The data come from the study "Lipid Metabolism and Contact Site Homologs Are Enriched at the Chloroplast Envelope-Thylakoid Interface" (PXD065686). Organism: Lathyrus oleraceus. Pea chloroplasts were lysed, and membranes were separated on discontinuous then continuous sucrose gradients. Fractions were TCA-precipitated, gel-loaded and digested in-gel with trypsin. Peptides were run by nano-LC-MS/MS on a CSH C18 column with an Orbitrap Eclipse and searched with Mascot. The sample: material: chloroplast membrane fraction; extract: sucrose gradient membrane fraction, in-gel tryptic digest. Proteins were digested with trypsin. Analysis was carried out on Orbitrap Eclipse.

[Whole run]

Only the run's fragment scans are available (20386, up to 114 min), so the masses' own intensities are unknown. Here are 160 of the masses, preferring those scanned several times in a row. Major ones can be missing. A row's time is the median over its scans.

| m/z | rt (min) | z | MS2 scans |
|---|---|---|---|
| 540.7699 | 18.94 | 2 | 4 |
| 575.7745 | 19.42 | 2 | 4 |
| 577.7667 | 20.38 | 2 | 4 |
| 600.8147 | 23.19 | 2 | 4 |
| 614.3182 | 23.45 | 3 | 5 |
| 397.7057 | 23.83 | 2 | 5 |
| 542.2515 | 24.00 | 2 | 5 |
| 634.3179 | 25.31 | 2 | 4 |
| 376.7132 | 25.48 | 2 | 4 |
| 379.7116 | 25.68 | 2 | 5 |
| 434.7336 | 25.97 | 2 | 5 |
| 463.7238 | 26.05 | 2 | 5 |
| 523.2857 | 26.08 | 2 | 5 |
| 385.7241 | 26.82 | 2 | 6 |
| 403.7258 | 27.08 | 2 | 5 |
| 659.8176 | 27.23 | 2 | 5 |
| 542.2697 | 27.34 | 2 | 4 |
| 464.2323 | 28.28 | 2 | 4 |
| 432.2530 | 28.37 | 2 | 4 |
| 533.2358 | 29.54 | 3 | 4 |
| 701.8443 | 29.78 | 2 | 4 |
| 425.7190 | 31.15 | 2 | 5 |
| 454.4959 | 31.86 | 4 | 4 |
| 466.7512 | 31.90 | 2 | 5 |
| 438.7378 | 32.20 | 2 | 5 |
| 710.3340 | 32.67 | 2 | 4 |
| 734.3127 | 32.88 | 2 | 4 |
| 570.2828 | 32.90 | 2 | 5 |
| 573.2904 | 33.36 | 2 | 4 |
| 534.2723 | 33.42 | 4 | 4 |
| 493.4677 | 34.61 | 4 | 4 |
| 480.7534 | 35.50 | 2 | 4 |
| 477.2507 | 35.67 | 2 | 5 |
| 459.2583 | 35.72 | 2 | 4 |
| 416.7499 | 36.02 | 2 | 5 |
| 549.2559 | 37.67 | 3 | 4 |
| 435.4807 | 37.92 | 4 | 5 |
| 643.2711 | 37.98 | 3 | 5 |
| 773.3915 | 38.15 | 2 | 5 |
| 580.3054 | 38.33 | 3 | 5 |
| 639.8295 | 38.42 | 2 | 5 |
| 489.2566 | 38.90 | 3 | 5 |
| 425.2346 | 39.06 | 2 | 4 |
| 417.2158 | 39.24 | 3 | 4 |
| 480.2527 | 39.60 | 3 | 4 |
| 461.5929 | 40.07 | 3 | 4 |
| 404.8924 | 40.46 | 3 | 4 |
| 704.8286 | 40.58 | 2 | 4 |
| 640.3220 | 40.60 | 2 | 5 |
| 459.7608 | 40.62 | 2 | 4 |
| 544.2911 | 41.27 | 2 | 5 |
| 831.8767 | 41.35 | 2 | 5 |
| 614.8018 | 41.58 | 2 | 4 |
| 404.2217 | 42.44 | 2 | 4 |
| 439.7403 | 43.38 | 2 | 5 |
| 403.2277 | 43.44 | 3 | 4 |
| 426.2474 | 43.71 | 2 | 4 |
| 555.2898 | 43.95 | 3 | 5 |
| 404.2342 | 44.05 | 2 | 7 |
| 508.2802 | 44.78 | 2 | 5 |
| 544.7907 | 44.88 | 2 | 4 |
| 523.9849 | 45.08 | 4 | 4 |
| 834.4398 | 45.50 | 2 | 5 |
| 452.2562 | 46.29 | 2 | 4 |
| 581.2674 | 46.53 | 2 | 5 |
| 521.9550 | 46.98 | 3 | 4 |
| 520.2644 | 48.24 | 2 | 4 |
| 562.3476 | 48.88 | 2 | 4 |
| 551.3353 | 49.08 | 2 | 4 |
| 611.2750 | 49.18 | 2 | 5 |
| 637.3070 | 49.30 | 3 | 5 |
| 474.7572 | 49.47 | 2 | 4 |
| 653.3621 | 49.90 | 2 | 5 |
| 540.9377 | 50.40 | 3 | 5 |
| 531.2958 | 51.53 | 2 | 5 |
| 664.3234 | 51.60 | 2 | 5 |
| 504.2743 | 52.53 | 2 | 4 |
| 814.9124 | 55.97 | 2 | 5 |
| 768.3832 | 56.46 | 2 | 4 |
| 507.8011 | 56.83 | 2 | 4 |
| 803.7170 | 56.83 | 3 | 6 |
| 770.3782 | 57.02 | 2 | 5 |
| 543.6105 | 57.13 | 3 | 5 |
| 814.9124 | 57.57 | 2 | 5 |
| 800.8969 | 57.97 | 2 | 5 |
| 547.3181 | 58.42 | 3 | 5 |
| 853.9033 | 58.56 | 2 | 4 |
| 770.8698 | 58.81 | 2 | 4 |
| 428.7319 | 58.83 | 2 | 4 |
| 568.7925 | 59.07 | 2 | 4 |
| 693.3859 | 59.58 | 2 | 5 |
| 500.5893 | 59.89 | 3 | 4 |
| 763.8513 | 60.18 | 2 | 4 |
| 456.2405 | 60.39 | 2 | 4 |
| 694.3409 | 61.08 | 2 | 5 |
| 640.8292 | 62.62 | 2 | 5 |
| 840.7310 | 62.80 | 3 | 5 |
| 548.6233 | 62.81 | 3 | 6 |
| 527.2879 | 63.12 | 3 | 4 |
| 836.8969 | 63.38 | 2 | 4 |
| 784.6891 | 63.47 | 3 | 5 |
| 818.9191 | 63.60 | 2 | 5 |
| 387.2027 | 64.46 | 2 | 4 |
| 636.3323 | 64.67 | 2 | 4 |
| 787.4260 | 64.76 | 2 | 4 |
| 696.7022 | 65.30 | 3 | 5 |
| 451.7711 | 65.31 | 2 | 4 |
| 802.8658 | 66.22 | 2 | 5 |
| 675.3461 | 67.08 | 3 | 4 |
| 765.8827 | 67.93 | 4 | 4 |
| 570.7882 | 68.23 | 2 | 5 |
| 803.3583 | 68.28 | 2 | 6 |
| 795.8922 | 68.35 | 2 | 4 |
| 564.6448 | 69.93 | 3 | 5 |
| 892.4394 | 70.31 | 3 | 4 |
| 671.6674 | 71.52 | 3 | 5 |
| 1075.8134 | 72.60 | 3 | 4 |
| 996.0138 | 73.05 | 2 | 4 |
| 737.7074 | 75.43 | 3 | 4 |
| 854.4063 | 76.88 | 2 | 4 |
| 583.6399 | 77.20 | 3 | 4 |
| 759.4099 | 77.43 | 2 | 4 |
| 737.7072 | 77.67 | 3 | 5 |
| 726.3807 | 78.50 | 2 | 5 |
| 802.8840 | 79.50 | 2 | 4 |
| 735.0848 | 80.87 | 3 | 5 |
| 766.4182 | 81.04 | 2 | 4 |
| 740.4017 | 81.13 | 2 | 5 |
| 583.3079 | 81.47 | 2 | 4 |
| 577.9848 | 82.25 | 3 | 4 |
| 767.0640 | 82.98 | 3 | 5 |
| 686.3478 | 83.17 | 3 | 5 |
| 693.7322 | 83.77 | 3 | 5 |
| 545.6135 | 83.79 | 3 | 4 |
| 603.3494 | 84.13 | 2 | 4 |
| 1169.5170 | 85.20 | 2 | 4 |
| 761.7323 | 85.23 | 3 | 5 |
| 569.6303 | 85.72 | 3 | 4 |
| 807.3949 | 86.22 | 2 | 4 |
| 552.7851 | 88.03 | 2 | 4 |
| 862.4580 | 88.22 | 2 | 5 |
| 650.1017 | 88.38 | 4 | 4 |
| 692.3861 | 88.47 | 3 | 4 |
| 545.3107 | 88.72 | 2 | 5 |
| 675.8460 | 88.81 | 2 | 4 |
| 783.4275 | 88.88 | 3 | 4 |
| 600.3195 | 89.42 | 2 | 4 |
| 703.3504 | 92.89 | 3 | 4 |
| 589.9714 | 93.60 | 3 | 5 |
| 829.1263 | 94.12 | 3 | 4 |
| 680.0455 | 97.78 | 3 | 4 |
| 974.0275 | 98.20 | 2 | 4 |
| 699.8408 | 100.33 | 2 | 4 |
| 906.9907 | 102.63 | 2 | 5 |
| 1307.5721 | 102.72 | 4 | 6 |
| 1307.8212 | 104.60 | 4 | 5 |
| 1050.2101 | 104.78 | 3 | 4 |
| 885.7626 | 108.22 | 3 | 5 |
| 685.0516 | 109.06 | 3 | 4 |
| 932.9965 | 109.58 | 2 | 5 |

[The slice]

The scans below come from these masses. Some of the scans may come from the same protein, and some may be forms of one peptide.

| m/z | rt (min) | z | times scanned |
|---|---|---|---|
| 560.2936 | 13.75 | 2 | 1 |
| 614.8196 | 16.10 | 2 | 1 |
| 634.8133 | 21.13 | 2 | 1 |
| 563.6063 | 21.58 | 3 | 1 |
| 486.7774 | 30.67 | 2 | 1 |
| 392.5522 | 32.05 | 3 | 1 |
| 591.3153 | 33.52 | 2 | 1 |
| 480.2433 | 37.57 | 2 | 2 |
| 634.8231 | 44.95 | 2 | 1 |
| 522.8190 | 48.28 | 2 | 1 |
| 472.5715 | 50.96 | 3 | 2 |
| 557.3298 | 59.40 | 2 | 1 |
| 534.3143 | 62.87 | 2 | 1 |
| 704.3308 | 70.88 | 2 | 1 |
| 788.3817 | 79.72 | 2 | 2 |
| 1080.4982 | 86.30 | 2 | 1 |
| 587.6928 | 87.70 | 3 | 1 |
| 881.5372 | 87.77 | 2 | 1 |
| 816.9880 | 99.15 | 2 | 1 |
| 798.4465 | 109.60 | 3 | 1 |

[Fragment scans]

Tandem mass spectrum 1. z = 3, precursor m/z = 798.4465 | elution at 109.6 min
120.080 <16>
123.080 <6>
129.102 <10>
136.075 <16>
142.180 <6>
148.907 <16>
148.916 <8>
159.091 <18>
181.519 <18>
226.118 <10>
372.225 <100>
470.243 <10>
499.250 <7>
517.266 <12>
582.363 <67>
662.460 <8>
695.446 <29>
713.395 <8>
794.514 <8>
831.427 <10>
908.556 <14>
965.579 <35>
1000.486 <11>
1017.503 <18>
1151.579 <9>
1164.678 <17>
Top hit: TSTQVSLNWLVAQGNVIPIPGAK
Estimated probability: 90%
Fragment matches: 129.102 (y(1)-H2O+), 159.091 (Imm-W), 226.118 (int(PGA)), 372.225 (y(4)+), 499.250 (b(5)-H2O+), 517.266 (b(5)+), 582.363 (y(6)+), 695.446 (y(7)+), 794.514 (y(8)+), 831.427 (b(8)+), 908.556 (y(9)+), 965.579 (y(10)+), 1017.503 (b(9)+), 1164.678 (y(12)+)

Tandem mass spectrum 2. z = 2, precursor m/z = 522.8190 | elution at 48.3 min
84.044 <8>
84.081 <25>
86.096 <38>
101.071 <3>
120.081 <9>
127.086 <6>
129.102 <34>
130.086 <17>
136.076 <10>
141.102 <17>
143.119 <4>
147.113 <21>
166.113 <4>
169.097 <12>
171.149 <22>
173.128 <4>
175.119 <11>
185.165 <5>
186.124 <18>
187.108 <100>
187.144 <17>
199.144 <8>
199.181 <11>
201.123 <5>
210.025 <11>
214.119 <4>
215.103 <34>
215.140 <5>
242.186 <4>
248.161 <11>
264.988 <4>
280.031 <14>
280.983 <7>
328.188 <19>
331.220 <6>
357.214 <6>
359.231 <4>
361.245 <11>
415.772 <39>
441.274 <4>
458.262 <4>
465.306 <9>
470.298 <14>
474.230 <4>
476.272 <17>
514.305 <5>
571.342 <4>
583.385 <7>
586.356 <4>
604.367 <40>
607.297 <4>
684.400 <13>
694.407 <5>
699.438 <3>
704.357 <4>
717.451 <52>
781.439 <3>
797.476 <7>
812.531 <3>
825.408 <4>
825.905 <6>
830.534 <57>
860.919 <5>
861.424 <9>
Top hit: DVLLKDITK
Estimated probability: 99%
Fragment matches: 84.081 (Imm-K-NH3), 86.096 (Imm-L/I), 129.102 (y(1)-H2O+), 130.086 (y(1)-NH3+), 147.113 (y(1)+), 187.108 (a(2)+), 187.144 (int(IT-CO)), 215.103 (b(2)+), 215.140 (int(IT)), 242.186 (int(LK)), 248.161 (y(2)+), 328.188 (b(3)+), 357.214 (int(LKD)), 359.231 (y(6)++), 361.245 (y(3)+), 415.772 (y(7)++), 441.274 (b(4)+), 458.262 (y(4)-H2O+), 465.306 (y(8)++), 470.298 (int(LLKD)), 476.272 (y(4)+), 514.305 (precursor-NH3++), 586.356 (y(5)-H2O+), 604.367 (y(5)+), 684.400 (b(6)+), 699.438 (y(6)-H2O+), 717.451 (y(6)+), 797.476 (b(7)+), 812.531 (y(7)-H2O+), 830.534 (y(7)+)

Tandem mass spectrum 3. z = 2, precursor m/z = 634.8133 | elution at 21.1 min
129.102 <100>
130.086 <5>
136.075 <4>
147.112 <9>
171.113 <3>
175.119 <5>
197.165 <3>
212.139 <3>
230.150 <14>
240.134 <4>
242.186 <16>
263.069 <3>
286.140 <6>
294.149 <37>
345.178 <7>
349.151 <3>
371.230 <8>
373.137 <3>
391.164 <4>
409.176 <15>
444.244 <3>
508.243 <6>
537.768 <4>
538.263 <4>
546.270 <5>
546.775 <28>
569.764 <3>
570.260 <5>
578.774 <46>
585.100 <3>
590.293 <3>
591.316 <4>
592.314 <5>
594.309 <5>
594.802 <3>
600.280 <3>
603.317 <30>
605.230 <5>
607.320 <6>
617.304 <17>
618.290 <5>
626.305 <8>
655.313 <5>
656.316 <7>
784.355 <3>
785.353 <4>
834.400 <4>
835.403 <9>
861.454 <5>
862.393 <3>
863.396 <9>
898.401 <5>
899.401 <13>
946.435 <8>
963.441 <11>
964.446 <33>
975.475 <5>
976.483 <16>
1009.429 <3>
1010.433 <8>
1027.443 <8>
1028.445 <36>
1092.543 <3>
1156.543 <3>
Top hit: IKENEFVDM[Oxidation]K
Estimated probability: 99%
Fragment matches: 129.102 (y(1)-H2O+), 130.086 (y(1)-NH3+), 147.112 (y(1)+), 230.150 (y(2)-CH4SO+), 242.186 (b(2)+), 294.149 (y(2)+), 345.178 (y(3)-CH4SO+), 371.230 (b(3)+), 373.137 (int(ENE)), 391.164 (y(3)-H2O+), 409.176 (y(3)+), 444.244 (y(4)-CH4SO+), 508.243 (y(4)+), 569.764 (y(9)-NH3++), 591.316 (y(5)-CH4SO+), 626.305 (precursor-NH3++), 655.313 (y(5)+), 784.355 (y(6)+), 834.400 (y(7)-CH4SO+), 898.401 (y(7)+), 963.441 (y(8)-CH4SO+), 975.475 (b(8)+), 1009.429 (y(8)-H2O+), 1027.443 (y(8)+)

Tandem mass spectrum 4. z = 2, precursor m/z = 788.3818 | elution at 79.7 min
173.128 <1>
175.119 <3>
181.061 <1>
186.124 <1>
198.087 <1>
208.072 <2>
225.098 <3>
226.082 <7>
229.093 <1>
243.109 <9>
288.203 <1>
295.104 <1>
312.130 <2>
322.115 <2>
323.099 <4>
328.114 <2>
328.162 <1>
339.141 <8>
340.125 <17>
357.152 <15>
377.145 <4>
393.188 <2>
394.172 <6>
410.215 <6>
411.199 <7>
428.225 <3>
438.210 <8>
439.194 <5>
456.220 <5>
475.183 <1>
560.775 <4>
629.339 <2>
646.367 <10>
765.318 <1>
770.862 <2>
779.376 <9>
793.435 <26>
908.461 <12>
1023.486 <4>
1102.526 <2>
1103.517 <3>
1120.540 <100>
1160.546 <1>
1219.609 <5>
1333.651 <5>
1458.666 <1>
Top hit: QNNVPDDFPNFIR
Estimated probability: 99%
Fragment matches: 175.119 (y(1)+), 225.098 (b(2)-H2O+), 226.082 (b(2)-NH3+), 229.093 (int(NN)), 243.109 (b(2)+), 288.203 (y(2)+), 328.114 (int(PDD)), 328.162 (int(NNV)), 339.141 (b(3)-H2O+), 340.125 (b(3)-NH3+), 357.152 (b(3)+), 428.225 (a(4)+), 438.210 (b(4)-H2O+), 439.194 (b(4)-NH3+), 456.220 (b(4)+), 475.183 (int(PDDF)), 560.775 (y(9)++), 629.339 (y(5)-NH3+), 646.367 (y(5)+), 765.318 (b(7)-H2O+), 779.376 (precursor-H2O++), 793.435 (y(6)+), 908.461 (y(7)+), 1023.486 (y(8)+), 1102.526 (y(9)-H2O+), 1103.517 (y(9)-NH3+), 1120.540 (y(9)+), 1219.609 (y(10)+), 1333.651 (y(11)+)

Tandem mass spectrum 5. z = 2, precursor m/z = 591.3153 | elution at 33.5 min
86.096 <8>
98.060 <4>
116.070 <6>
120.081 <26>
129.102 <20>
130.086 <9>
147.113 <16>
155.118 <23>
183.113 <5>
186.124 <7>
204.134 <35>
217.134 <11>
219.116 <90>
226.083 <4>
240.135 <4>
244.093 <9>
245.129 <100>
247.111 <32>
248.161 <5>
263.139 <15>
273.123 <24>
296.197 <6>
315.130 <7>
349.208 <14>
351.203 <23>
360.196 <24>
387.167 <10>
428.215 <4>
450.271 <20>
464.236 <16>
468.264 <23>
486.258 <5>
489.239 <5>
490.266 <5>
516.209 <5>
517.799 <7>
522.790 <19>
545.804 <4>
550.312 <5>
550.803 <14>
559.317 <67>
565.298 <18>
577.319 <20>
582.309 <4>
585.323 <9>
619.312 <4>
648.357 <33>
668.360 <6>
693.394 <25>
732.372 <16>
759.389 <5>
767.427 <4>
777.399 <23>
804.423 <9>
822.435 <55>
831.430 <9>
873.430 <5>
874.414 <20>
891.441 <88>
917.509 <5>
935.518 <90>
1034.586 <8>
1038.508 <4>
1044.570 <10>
Top hit: M[Oxidation]VIEKDVFGK
Estimated probability: 99%
Fragment matches: 86.096 (Imm-L/I), 120.081 (Imm-F), 129.102 (y(1)-H2O+), 130.086 (y(1)-NH3+), 147.113 (y(1)+), 183.113 (b(2)-CH4SO+), 186.124 (y(2)-H2O+), 204.134 (y(2)+), 219.116 (a(2)+), 247.111 (b(2)+), 296.197 (b(3)-CH4SO+), 351.203 (y(3)+), 360.196 (b(3)+), 450.271 (y(4)+), 468.264 (y(8)++), 486.258 (int(IEKD)), 489.239 (b(4)+), 490.266 (int(KDVF)), 517.799 (y(9)++), 559.317 (precursor-CH4SO++), 565.298 (y(5)+), 582.309 (precursor-H2O++), 668.360 (b(6)-CH4SO+), 693.394 (y(6)+), 767.427 (b(7)-CH4SO+), 804.423 (y(7)-H2O+), 822.435 (y(7)+), 831.430 (b(7)+), 917.509 (y(8)-H2O+), 935.518 (y(8)+), 1034.586 (y(9)+)

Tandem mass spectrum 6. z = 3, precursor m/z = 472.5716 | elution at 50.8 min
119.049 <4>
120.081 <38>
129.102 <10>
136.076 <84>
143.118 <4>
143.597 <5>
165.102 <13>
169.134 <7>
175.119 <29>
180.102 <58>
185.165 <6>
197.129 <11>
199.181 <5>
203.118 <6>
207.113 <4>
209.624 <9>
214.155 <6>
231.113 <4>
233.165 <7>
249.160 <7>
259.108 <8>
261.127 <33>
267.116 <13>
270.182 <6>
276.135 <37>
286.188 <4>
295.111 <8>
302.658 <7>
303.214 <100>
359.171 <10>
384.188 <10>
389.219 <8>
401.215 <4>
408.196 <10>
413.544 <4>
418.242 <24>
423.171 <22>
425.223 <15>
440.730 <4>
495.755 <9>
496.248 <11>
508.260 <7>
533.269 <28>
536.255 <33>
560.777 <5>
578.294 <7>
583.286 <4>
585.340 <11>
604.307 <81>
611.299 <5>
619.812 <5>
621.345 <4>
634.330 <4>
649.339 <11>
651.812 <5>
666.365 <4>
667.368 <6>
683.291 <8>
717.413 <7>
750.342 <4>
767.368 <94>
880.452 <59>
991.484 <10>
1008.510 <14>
Top hit: IM[Oxidation]FQIYADDKR
Estimated probability: 99%
Fragment matches: 120.081 (Imm-F), 136.076 (Imm-Y), 143.597 (y(2)-NH3++), 175.119 (y(1)+), 197.129 (b(2)-CH4SO+), 209.624 (y(3)++), 261.127 (b(2)+), 267.116 (int(M[Oxidation]F-CO)), 276.135 (int(FQ)), 286.188 (y(2)-NH3+), 295.111 (int(M[Oxidation]F)), 302.658 (y(5)++), 303.214 (y(2)+), 384.188 (y(6)++), 389.219 (int(FQI)), 401.215 (y(3)-NH3+), 408.196 (b(3)+), 418.242 (y(3)+), 423.171 (int(M[Oxidation]FQ)), 440.730 (y(7)++), 495.755 (y(8)-H2O++), 496.248 (y(8)-NH3++), 508.260 (a(4)+), 533.269 (y(4)+), 536.255 (b(4)+), 578.294 (y(9)++), 585.340 (b(5)-CH4SO+), 604.307 (y(5)+), 619.812 (y(10)-CH4SO++), 621.345 (a(5)+), 649.339 (b(5)+), 651.812 (y(10)++), 750.342 (y(6)-NH3+), 767.368 (y(6)+), 880.452 (y(7)+), 991.484 (y(8)-NH3+), 1008.510 (y(8)+)

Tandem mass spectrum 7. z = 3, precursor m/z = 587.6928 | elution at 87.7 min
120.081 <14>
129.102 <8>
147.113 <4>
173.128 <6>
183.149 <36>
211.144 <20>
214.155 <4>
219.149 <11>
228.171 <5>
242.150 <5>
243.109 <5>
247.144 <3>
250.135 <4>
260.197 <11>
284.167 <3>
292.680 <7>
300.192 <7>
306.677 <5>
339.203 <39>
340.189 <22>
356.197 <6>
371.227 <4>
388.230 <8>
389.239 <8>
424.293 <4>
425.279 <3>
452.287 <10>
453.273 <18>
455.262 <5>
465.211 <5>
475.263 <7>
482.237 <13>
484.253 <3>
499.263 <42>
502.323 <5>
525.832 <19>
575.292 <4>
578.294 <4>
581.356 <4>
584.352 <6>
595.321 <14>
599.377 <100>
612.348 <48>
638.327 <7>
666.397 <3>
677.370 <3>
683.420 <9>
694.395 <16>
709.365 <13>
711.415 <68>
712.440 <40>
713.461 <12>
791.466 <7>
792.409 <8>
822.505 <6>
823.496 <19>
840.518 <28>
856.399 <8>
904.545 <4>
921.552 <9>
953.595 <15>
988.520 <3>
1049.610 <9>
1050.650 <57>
Top hit: KQNQLVPLQIPLELK
Estimated probability: 99%
Fragment matches: 120.081 (b(2)-H2O++), 129.102 (y(1)-H2O+), 147.113 (y(1)+), 183.149 (int(PL-CO)), 211.144 (int(PL)), 214.155 (int(QL-CO)), 242.150 (int(QL)), 243.109 (int(QN)), 250.135 (b(4)++), 260.197 (y(2)+), 300.192 (y(5)++), 306.677 (b(5)++), 339.203 (int(PLQ)), 340.189 (int(PLE)), 371.227 (y(3)-H2O+), 389.239 (y(3)+), 452.287 (int(PLQI)), 453.273 (int(IPLE)), 455.262 (int(NQLV)), 482.237 (b(4)-NH3+), 484.253 (int(QNQL)), 499.263 (b(4)+), 502.323 (y(4)+), 525.832 (y(9)++), 584.352 (a(5)+), 595.321 (b(5)-NH3+), 599.377 (y(5)+), 612.348 (b(5)+), 683.420 (a(6)+), 694.395 (b(6)-NH3+), 711.415 (b(6)+), 822.505 (y(7)-H2O+), 823.496 (y(7)-NH3+), 840.518 (y(7)+), 921.552 (b(8)+), 953.595 (y(8)+), 1049.610 (b(9)+), 1050.650 (y(9)+)

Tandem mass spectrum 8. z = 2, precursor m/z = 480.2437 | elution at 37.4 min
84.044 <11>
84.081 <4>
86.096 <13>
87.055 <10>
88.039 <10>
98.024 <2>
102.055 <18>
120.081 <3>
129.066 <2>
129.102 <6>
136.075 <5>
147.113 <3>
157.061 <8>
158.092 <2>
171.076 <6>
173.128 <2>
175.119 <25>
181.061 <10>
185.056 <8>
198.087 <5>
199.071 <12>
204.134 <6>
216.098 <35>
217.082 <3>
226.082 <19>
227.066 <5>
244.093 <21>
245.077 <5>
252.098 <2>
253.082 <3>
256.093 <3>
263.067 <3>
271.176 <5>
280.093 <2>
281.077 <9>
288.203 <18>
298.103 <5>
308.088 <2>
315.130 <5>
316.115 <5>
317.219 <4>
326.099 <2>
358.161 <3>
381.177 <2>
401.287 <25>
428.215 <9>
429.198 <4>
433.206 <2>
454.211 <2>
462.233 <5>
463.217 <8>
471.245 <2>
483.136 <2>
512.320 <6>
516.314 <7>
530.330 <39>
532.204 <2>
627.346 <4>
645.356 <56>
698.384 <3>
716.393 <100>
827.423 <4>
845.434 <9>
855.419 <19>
Top hit: NEADELLR
Estimated probability: 99%
Fragment matches: 84.044 (Imm-E-H2O), 86.096 (Imm-L/I), 87.055 (a(1)+), 88.039 (Imm-D), 102.055 (Imm-E), 158.092 (y(1)-NH3+), 175.119 (y(1)+), 216.098 (a(2)+), 217.082 (int(DE-CO)), 226.082 (b(2)-H2O+), 227.066 (b(2)-NH3+), 244.093 (b(2)+), 245.077 (int(DE)), 271.176 (y(2)-NH3+), 288.203 (y(2)+), 298.103 (b(3)-NH3+), 315.130 (b(3)+), 316.115 (int(EAD)), 358.161 (int(DEL)), 401.287 (y(3)+), 429.198 (int(ADEL)), 471.245 (int(DELL)), 512.320 (y(4)-H2O+), 530.330 (y(4)+), 627.346 (y(5)-H2O+), 645.356 (y(5)+), 698.384 (y(6)-H2O+), 716.393 (y(6)+), 827.423 (y(7)-H2O+), 845.434 (y(7)+)

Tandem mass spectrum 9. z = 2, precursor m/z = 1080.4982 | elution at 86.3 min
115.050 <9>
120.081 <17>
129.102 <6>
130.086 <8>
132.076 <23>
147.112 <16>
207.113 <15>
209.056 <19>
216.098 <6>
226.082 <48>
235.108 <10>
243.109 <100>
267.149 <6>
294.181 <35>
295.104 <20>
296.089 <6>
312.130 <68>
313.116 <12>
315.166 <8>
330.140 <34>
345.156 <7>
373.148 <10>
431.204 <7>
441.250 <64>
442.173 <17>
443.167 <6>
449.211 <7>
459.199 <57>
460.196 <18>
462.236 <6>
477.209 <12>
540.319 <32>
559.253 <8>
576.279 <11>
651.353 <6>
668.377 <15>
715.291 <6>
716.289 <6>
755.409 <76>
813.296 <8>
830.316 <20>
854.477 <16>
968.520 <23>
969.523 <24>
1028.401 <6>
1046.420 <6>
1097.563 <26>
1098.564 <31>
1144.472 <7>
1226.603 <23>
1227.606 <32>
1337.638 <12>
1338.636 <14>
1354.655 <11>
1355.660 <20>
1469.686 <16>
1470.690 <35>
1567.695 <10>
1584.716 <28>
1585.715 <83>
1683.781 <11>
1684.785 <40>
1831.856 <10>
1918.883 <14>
Top hit: NQSFVDDQEENVSQVFFK
Estimated probability: 99%
Fragment matches: 120.081 (Imm-F), 129.102 (y(1)-H2O+), 130.086 (y(1)-NH3+), 147.112 (y(1)+), 207.113 (int(SF-CO)), 216.098 (int(QS)), 226.082 (b(2)-NH3+), 235.108 (int(SF)), 243.109 (b(2)+), 294.181 (y(2)+), 312.130 (b(3)-H2O+), 313.116 (b(3)-NH3+), 315.166 (int(VSQ)), 330.140 (b(3)+), 441.250 (y(3)+), 449.211 (a(4)+), 459.199 (b(4)-H2O+), 462.236 (int(QSFV)), 477.209 (b(4)+), 540.319 (y(4)+), 559.253 (b(5)-NH3+), 576.279 (b(5)+), 651.353 (y(5)-NH3+), 668.377 (y(5)+), 755.409 (y(6)+), 854.477 (y(7)+), 968.520 (y(8)+), 969.523 (y(8)+ isotope), 1097.563 (y(9)+), 1098.564 (y(9)+ isotope), 1226.603 (y(10)+), 1227.606 (y(10)+ isotope), 1337.638 (y(11)-NH3+), 1338.636 (y(11)-NH3+ isotope), 1354.655 (y(11)+), 1469.686 (y(12)+), 1567.695 (y(13)-NH3+), 1584.716 (y(13)+), 1683.781 (y(14)+)

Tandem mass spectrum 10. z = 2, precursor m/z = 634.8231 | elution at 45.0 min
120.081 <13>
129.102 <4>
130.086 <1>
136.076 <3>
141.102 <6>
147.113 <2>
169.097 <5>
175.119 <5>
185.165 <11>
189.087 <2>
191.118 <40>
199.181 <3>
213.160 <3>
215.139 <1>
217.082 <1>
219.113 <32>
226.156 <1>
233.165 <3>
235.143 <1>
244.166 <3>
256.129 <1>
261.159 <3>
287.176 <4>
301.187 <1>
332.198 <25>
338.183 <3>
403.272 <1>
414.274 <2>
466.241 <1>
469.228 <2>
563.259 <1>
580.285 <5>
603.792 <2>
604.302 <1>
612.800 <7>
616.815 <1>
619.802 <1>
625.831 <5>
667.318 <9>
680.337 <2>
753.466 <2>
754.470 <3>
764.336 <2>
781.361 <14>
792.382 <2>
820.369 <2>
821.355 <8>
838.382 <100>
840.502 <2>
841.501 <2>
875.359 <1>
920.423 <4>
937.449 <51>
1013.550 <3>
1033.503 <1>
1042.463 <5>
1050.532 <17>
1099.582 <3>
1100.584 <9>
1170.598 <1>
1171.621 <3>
Top hit: AFLVGNSNQYR
Estimated probability: 99%
Fragment matches: 120.081 (Imm-F), 136.076 (Imm-Y), 175.119 (y(1)+), 185.165 (int(LV-CO)), 191.118 (a(2)+), 213.160 (int(LV)), 219.113 (b(2)+), 233.165 (int(FL-CO)), 261.159 (int(FL)), 332.198 (b(3)+), 338.183 (y(2)+), 466.241 (y(3)+), 469.228 (y(8)++), 563.259 (y(4)-NH3+), 580.285 (y(4)+), 667.318 (y(5)+), 764.336 (y(6)-NH3+), 781.361 (y(6)+), 820.369 (y(7)-H2O+), 821.355 (y(7)-NH3+), 838.382 (y(7)+), 920.423 (y(8)-NH3+), 937.449 (y(8)+), 1033.503 (y(9)-NH3+), 1050.532 (y(9)+)

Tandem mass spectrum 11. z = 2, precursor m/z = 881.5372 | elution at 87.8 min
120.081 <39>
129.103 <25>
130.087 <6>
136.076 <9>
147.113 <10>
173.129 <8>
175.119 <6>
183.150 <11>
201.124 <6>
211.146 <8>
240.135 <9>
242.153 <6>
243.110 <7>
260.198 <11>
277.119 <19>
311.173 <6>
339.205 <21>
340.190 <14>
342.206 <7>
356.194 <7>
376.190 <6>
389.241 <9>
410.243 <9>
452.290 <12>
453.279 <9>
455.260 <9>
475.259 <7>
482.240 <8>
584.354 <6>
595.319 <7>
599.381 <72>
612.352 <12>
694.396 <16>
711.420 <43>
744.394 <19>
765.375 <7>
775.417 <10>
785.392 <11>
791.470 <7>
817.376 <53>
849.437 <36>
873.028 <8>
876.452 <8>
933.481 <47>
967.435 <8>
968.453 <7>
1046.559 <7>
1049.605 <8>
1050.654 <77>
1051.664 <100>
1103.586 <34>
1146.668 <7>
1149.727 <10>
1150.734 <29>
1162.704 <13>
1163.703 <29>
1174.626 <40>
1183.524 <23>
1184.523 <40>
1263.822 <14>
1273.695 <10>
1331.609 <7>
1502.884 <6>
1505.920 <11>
Top hit: KQNQLVPLQIPLELK with an M+1 precursor
Estimated probability: 99%
Fragment matches: 129.103 (y(1)-H2O+), 130.087 (y(1)-NH3+), 147.113 (y(1)+), 240.135 (b(2)-NH3+), 260.198 (y(2)+), 339.205 (int(PLQ)), 340.190 (int(PLE)), 356.194 (int(NQL)), 389.241 (y(3)+), 452.290 (int(PLQI)), 455.260 (int(NQLV)), 482.240 (b(4)-NH3+), 584.354 (a(5)+), 595.319 (b(5)-NH3+), 599.381 (y(5)+), 612.352 (b(5)+), 694.396 (b(6)-NH3+), 711.420 (b(6)+), 1049.605 (b(9)+), 1050.654 (y(9)+), 1051.664 (y(9)+ isotope), 1149.727 (y(10)+), 1150.734 (y(10)+ isotope), 1162.704 (b(10)+), 1163.703 (b(10)+ isotope)

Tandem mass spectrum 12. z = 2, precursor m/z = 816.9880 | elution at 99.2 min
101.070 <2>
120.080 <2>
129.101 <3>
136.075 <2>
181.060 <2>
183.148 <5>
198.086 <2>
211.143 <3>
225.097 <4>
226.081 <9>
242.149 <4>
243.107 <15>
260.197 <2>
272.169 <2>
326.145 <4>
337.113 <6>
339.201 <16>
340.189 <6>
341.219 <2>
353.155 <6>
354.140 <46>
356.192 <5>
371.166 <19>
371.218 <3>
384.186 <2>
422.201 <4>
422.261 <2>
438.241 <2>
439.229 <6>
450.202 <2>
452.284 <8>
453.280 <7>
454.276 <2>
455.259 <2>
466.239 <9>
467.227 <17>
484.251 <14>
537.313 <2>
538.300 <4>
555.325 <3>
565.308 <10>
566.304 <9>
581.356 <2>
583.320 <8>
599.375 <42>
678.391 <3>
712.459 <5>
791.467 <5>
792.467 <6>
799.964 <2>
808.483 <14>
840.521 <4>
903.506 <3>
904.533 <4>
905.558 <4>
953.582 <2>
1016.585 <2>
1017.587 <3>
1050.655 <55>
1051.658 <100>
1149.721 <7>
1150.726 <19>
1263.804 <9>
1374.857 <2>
Compared with scan 7, the neutral mass is about 128.10 Da lighter. Shared peaks include scan 7's y(2)+, y(5)+, y(7)+ and y(9)+. Moved by the same mass: that scan's b(4)+ to 371.166 (b(3)+ here), b(5)+ to 484.251 (b(4)+ here), b(6)+ to 583.320 (b(5)+ here).
Top hit: QNQLVPLQIPLELK
Estimated probability: 99%
Fragment matches: 101.070 (a(1)+), 129.101 (y(1)-H2O+), 183.148 (int(PL-CO)), 211.143 (int(PL)), 225.097 (b(2)-H2O+), 226.081 (b(2)-NH3+), 242.149 (int(QL)), 243.107 (b(2)+), 260.197 (y(2)+), 339.201 (int(PLQ)), 340.189 (int(PLE)), 341.219 (int(QLV)), 353.155 (b(3)-H2O+), 354.140 (b(3)-NH3+), 356.192 (int(NQL)), 371.166 (b(3)+), 452.284 (int(PLQI)), 455.259 (int(NQLV)), 466.239 (b(4)-H2O+), 467.227 (b(4)-NH3+), 484.251 (b(4)+), 555.325 (a(5)+), 565.308 (b(5)-H2O+), 583.320 (b(5)+), 599.375 (y(5)+), 712.459 (y(6)+), 840.521 (y(7)+), 903.506 (b(8)-H2O+), 1016.585 (b(9)-H2O+), 1050.655 (y(9)+), 1149.721 (y(10)+)

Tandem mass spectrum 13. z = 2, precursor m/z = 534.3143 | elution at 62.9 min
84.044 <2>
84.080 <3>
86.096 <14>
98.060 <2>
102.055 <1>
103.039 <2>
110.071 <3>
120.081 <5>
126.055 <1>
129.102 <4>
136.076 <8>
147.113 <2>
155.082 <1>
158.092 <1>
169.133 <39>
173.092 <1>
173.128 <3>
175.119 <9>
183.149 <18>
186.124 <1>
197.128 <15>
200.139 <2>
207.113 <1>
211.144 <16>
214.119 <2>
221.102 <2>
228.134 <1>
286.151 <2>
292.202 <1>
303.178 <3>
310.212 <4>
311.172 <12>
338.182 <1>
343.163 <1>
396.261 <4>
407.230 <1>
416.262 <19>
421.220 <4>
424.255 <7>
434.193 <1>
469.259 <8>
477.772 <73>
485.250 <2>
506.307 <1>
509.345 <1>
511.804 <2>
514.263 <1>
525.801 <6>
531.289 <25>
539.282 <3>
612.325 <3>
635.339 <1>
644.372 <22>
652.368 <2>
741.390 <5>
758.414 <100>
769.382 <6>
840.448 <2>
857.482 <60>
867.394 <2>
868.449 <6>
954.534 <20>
Top hit: LPVNIDLQR
Estimated probability: 99%
Fragment matches: 84.044 (Imm-Q-NH3), 86.096 (Imm-L/I), 158.092 (y(1)-NH3+), 169.133 (int(PV-CO)), 175.119 (y(1)+), 183.149 (a(2)+), 186.124 (int(VN-CO)), 197.128 (int(PV)), 200.139 (int(NI-CO)), 211.144 (b(2)+), 214.119 (int(VN)), 228.134 (int(NI)), 286.151 (y(2)-NH3+), 292.202 (b(3)-H2O+), 303.178 (y(2)+), 310.212 (b(3)+), 311.172 (int(PVN)), 343.163 (int(NID)), 396.261 (a(4)+), 407.230 (b(4)-NH3+), 416.262 (y(3)+), 424.255 (b(4)+), 469.259 (y(8)-NH3++), 477.772 (y(8)++), 514.263 (y(4)-NH3+), 525.801 (precursor-NH3++), 531.289 (y(4)+), 539.282 (int(PVNID)), 635.339 (b(6)-NH3+), 644.372 (y(5)+), 652.368 (b(6)+), 741.390 (y(6)-NH3+), 758.414 (y(6)+), 857.482 (y(7)+), 954.534 (y(8)+)

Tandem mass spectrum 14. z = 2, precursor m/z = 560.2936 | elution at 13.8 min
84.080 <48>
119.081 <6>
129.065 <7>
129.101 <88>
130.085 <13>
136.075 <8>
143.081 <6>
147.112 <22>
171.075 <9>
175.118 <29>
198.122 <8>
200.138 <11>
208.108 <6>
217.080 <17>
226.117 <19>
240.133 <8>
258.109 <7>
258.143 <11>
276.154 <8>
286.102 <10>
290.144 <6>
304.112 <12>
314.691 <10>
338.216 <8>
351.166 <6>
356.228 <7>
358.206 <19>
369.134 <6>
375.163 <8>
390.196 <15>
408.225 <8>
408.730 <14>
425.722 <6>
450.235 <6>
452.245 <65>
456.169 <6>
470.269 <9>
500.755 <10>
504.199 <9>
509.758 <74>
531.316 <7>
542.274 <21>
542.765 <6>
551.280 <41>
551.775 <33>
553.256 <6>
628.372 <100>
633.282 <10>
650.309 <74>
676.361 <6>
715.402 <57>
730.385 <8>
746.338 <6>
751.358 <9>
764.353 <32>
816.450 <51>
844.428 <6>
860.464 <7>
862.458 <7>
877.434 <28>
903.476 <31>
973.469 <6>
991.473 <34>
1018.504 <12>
Top hit: KNINPYNEK
Estimated probability: 99%
Fragment matches: 84.080 (Imm-K-NH3), 129.101 (y(1)-H2O+), 130.085 (y(1)-NH3+), 136.075 (Imm-Y), 147.112 (y(1)+), 226.117 (b(2)-NH3+), 258.143 (y(2)-H2O+), 276.154 (y(2)+), 338.216 (b(3)-H2O+), 356.228 (b(3)+), 375.163 (int(NPY)), 390.196 (y(3)+), 470.269 (b(4)+), 551.280 (precursor-H2O++), 551.775 (precursor-NH3++), 553.256 (y(4)+), 633.282 (y(5)-NH3+), 650.309 (y(5)+), 730.385 (b(6)+), 746.338 (y(6)-H2O+), 764.353 (y(6)+), 844.428 (b(7)+), 877.434 (y(7)+), 973.469 (b(8)+), 991.473 (y(8)+)

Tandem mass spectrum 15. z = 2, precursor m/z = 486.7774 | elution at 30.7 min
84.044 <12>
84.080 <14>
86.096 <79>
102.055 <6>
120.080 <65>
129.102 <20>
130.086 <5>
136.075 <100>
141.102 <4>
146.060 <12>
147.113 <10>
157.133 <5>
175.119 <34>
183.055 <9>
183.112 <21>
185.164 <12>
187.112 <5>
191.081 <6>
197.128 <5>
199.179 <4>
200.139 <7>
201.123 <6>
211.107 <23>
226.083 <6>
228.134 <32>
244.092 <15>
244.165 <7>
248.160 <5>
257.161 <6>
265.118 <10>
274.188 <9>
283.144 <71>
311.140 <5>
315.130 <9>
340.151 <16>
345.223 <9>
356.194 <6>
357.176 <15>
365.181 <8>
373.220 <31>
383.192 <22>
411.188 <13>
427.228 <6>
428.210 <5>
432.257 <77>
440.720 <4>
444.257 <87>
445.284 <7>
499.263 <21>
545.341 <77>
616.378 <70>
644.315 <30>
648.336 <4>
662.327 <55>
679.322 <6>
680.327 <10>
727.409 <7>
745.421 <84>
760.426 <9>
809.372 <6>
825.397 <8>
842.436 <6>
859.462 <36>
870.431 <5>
Top hit: LNEAISAVR
Estimated probability: 99%
Fragment matches: 84.044 (Imm-E-H2O), 86.096 (Imm-L/I), 102.055 (Imm-E), 175.119 (y(1)+), 183.112 (int(IS-H2O)), 200.139 (a(2)+), 201.123 (int(IS)), 211.107 (b(2)-NH3+), 226.083 (int(NE-H2O)), 228.134 (b(2)+), 244.092 (int(NE)), 257.161 (y(2)-NH3+), 274.188 (y(2)+), 315.130 (int(NEA)), 340.151 (b(3)-NH3+), 345.223 (y(3)+), 357.176 (b(3)+), 411.188 (b(4)-NH3+), 428.210 (b(4)+), 432.257 (y(4)+), 545.341 (y(5)+), 616.378 (y(6)+), 727.409 (y(7)-H2O+), 745.421 (y(7)+), 842.436 (y(8)-NH3+), 859.462 (y(8)+)

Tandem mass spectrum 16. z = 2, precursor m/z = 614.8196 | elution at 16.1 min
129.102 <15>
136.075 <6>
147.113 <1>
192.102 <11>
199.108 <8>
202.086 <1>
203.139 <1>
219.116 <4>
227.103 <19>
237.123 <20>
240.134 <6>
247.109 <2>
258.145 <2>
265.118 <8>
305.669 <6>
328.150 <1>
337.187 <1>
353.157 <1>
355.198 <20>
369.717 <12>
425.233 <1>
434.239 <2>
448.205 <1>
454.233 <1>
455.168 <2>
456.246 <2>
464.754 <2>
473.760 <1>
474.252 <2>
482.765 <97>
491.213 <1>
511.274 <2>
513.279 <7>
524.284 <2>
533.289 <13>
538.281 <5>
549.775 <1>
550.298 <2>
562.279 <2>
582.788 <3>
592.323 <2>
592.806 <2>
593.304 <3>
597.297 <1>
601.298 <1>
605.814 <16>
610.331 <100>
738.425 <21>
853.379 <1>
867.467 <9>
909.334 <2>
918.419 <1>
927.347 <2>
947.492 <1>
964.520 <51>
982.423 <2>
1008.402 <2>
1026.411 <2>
Top hit: YTPEKPPSGPR
Estimated probability: 99%
Fragment matches: 136.075 (Imm-Y), 199.108 (int(TP)), 227.103 (int(PE)), 237.123 (a(2)+), 240.134 (int(EK-H2O)), 247.109 (b(2)-H2O+), 258.145 (int(EK)), 265.118 (b(2)+), 305.669 (y(6)++), 328.150 (int(TPE)), 337.187 (int(PEK-H2O)), 355.198 (int(PEK)), 369.717 (y(7)++), 425.233 (y(8)-H2O++), 434.239 (y(8)++), 456.246 (int(TPEK)), 473.760 (y(9)-H2O++), 474.252 (y(9)-NH3++), 482.765 (y(9)++), 491.213 (b(4)+), 513.279 (y(5)+), 524.284 (y(10)-H2O++), 533.289 (y(10)++), 592.323 (y(6)-H2O+), 593.304 (y(6)-NH3+), 601.298 (b(5)-H2O+), 605.814 (precursor-H2O++), 610.331 (y(6)+), 738.425 (y(7)+), 867.467 (y(8)+), 947.492 (y(9)-NH3+), 964.520 (y(9)+)

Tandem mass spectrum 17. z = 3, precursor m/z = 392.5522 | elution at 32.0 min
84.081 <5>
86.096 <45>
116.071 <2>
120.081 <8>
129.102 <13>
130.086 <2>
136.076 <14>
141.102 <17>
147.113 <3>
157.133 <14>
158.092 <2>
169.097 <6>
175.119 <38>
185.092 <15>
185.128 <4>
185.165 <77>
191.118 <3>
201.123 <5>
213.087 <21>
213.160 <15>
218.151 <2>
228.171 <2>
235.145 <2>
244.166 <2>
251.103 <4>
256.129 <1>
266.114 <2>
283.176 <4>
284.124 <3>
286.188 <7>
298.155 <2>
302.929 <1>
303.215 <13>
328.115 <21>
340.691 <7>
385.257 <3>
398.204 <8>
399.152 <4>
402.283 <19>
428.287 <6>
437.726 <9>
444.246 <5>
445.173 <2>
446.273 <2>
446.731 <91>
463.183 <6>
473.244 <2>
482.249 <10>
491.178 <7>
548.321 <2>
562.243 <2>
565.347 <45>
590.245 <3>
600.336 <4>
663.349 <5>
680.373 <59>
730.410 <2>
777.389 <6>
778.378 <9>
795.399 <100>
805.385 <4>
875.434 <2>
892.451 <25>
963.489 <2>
Top hit: VIAPDDYVKR
Estimated probability: 99%
Fragment matches: 84.081 (Imm-K-NH3), 86.096 (Imm-L/I), 136.076 (Imm-Y), 141.102 (int(AP-CO)), 157.133 (int(IA-CO)), 158.092 (y(1)-NH3+), 169.097 (int(AP)), 175.119 (y(1)+), 185.092 (int(PD-CO)), 185.128 (int(IA)), 185.165 (a(2)+), 213.087 (int(PD)), 213.160 (b(2)+), 228.171 (int(VK)), 283.176 (y(4)++), 284.124 (int(APD)), 286.188 (y(2)-NH3+), 298.155 (y(7)+++), 303.215 (y(2)+), 328.115 (int(PDD)), 340.691 (y(5)++), 385.257 (y(3)-NH3+), 398.204 (y(6)++), 399.152 (int(APDD)), 402.283 (y(3)+), 437.726 (y(7)-H2O++), 446.731 (y(7)++), 473.244 (y(8)-H2O++), 482.249 (y(8)++), 491.178 (int(PDDY)), 548.321 (y(4)-NH3+), 565.347 (y(4)+), 590.245 (int(PDDYV)), 663.349 (y(5)-NH3+), 680.373 (y(5)+), 777.389 (y(6)-H2O+), 778.378 (y(6)-NH3+), 795.399 (y(6)+), 875.434 (y(7)-NH3+), 892.451 (y(7)+), 963.489 (y(8)+)

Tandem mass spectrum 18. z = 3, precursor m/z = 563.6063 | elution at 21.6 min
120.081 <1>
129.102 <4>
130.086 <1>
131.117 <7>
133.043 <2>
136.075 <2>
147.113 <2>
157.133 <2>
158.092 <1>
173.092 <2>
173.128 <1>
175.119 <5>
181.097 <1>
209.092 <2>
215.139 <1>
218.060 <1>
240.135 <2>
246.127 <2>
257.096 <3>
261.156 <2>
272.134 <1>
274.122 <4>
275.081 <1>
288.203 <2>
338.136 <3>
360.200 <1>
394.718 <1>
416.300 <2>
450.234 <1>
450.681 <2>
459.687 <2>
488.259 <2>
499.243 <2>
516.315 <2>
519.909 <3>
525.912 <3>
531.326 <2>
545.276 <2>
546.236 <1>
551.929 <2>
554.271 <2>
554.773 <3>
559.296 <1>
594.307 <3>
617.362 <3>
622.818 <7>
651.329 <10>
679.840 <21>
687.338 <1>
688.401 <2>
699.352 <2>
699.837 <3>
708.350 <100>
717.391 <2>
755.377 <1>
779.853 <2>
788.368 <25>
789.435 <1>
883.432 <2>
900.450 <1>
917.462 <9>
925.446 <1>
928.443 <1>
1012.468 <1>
Top hit: LC[Carbamidomethyl]GGGGGGRPNFAQAGGR
Estimated probability: 99%
Fragment matches: 120.081 (Imm-F), 133.043 (Imm-C(cam)), 158.092 (y(1)-NH3+), 175.119 (y(1)+), 218.060 (int(C[Carbamidomethyl]G)), 246.127 (a(2)+), 272.134 (y(3)-NH3+), 274.122 (b(2)+), 275.081 (int(C[Carbamidomethyl]GG)), 360.200 (y(4)+), 488.259 (y(5)+), 525.912 (y(17)+++), 559.296 (y(6)+), 594.307 (y(12)++), 622.818 (y(13)++), 651.329 (y(14)++), 679.840 (y(15)++), 699.837 (y(16)-NH3++), 708.350 (y(16)++), 779.853 (y(17)-NH3++), 788.368 (y(17)++), 917.462 (y(9)+)

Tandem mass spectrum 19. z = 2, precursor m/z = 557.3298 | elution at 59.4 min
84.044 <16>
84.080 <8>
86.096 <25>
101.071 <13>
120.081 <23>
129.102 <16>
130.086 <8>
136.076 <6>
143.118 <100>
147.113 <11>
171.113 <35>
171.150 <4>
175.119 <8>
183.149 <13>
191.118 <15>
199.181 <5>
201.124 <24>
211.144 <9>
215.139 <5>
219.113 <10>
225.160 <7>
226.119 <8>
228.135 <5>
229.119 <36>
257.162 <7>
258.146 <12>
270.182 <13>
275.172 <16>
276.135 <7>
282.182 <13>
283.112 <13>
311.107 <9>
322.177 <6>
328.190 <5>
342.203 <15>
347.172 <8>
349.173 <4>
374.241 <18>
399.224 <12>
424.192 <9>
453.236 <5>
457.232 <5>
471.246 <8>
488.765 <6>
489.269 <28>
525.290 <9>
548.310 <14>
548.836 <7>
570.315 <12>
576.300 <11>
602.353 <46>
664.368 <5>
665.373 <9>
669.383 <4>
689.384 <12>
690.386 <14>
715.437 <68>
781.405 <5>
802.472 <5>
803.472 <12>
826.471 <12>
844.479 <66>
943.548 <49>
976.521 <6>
Top hit: AVVEIIDVQK
Estimated probability: 99%
Fragment matches: 84.044 (Imm-E-H2O), 84.080 (Imm-K-NH3), 86.096 (Imm-L/I), 101.071 (Imm-Q), 129.102 (y(1)-H2O+), 130.086 (y(1)-NH3+), 143.118 (a(2)+), 147.113 (y(1)+), 171.113 (b(2)+), 201.124 (int(VE-CO)), 228.135 (int(VQ)), 229.119 (int(VE)), 257.162 (y(2)-H2O+), 258.146 (y(2)-NH3+), 270.182 (b(3)+), 275.172 (y(2)+), 328.190 (int(VVE)), 342.203 (int(VEI)), 374.241 (y(3)+), 399.224 (b(4)+), 471.246 (int(EIID)), 489.269 (y(4)+), 602.353 (y(5)+), 715.437 (y(6)+), 826.471 (y(7)-H2O+), 844.479 (y(7)+), 943.548 (y(8)+)
Probable co-eluting peptide: M[Oxidation]YLLGGLSDK/2 at m/z 556.79, with 311.107 (b(2)+), 349.173 (y(3)+), 424.192 (b(3)+), 576.300 (y(6)+), 689.384 (y(7)+), 802.472 (y(8)+)

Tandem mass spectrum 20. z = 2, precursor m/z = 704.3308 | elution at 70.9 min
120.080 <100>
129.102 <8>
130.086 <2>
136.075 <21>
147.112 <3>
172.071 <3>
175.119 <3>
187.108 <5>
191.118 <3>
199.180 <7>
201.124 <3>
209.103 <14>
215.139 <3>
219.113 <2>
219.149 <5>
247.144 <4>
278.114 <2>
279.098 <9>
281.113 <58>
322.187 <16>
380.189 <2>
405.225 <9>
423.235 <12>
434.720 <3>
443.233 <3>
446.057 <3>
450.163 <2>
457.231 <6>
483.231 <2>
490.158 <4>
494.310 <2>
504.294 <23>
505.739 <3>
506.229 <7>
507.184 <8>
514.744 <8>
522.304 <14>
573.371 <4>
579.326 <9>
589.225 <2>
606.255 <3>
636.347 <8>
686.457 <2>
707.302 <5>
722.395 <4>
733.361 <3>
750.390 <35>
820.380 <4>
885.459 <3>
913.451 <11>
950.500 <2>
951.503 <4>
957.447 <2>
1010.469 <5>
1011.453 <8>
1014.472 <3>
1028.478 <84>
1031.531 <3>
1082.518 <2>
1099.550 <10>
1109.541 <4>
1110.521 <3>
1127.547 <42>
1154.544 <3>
Top hit: AHITVGGNYDVFD
Estimated probability: 99%
Fragment matches: 120.080 (Imm-F), 136.075 (Imm-Y), 172.071 (int(GN)), 201.124 (int(TV)), 209.103 (b(2)+), 215.139 (int(IT)), 219.149 (int(VF-CO)), 247.144 (int(VF)), 278.114 (int(NY)), 279.098 (int(YD)), 281.113 (y(2)+), 322.187 (b(3)+), 405.225 (b(4)-H2O+), 423.235 (b(4)+), 450.163 (int(GNYD)), 457.231 (b(9)++), 494.310 (a(5)+), 504.294 (b(5)-H2O+), 505.739 (b(10)-H2O++), 506.229 (b(10)-NH3++), 514.744 (b(10)++), 522.304 (b(5)+), 579.326 (b(6)+), 636.347 (b(7)+), 722.395 (a(8)+), 733.361 (b(8)-NH3+), 750.390 (b(8)+), 885.459 (a(9)+), 913.451 (b(9)+), 1010.469 (b(10)-H2O+), 1011.453 (b(10)-NH3+), 1028.478 (b(10)+), 1099.550 (a(11)+), 1109.541 (b(11)-H2O+), 1110.521 (b(11)-NH3+), 1127.547 (b(11)+)

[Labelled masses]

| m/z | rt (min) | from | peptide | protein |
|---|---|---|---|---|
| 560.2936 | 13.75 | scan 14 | KNINPYNEK | peptidylprolyl isomerase (A0A9D4XLM0) |
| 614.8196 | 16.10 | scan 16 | YTPEKPPSGPR | NADP-dependent oxidoreductase domain-containing protein (A0A9D4X078) |
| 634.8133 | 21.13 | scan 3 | IKENEFVDM[Oxidation]K | DUF6821 domain-containing protein (A0A9D5BHD1) |
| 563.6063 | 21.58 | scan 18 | LC[Carbamidomethyl]GGGGGGRPNFAQAGGR | Probable alanine--tRNA ligase, chloroplastic (A0A9D5A8U8) |
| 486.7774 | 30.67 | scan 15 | LNEAISAVR | DUF6821 domain-containing protein (A0A9D5BHD1) |
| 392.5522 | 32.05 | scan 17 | VIAPDDYVKR | peptidylprolyl isomerase (A0A9D4XLM0) |
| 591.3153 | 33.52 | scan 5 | M[Oxidation]VIEKDVFGK | DUF6821 domain-containing protein (A0A9D5BHD1) |
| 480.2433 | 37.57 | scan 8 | NEADELLR | ATP-dependent Clp protease proteolytic subunit (A0A9D4XC21) |
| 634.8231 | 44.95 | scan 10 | AFLVGNSNQYR | Probable alanine--tRNA ligase, chloroplastic (A0A9D5A8U8) |
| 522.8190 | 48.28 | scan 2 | DVLLKDITK | DUF6821 domain-containing protein (A0A9D5BHD1) |
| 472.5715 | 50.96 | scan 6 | IM[Oxidation]FQIYADDKR | DUF6821 domain-containing protein (A0A9D5BHD1) |
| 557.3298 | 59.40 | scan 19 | AVVEIIDVQK | Probable alanine--tRNA ligase, chloroplastic (A0A9D5A8U8) |
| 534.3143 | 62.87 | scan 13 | LPVNIDLQR | DUF7148 domain-containing protein (A0A9D4W4L0) |
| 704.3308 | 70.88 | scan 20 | AHITVGGNYDVFD | DUF6821 domain-containing protein (A0A9D5BHD1) |
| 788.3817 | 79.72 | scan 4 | QNNVPDDFPNFIR | peptidylprolyl isomerase (A0A9D4XLM0) |
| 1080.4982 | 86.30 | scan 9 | NQSFVDDQEENVSQVFFK | DUF6821 domain-containing protein (A0A9D5BHD1) |
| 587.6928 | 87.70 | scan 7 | KQNQLVPLQIPLELK | DUF6821 domain-containing protein (A0A9D5BHD1) |
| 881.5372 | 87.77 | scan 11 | KQNQLVPLQIPLELK with an M+1 precursor | DUF6821 domain-containing protein (A0A9D5BHD1) |
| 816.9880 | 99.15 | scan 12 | QNQLVPLQIPLELK | DUF6821 domain-containing protein (A0A9D5BHD1) |
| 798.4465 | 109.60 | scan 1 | TSTQVSLNWLVAQGNVIPIPGAK | NADP-dependent oxidoreductase domain-containing protein (A0A9D4X078) |

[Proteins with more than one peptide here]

- Scans 1 and 16: 2 peptides of NADP-dependent oxidoreductase domain-containing protein (KIW84_055380, A0A9D4X078). These scans cover residues 290-300 and 329-351 of its 393 residues.
- Scans 2, 3, 5, 6, 7, 9, 11, 12, 15 and 20: 9 peptides of DUF6821 domain-containing protein (KIW84_012363, A0A9D5BHD1). These scans cover residues 27-41, 48-84, 102-111, 167-177, 188-196 and 203-215 of its 215 residues.
- Scans 4, 14 and 17: 3 peptides of peptidylprolyl isomerase (KIW84_046351, A0A9D4XLM0). These scans cover residues 83-91, 103-115 and 122-131 of its 254 residues.
- Scans 10, 18 and 19: 3 peptides of Probable alanine--tRNA ligase, chloroplastic (KIW84_050017, A0A9D5A8U8). These scans cover residues 600-609, 849-859 and 928-945 of its 970 residues.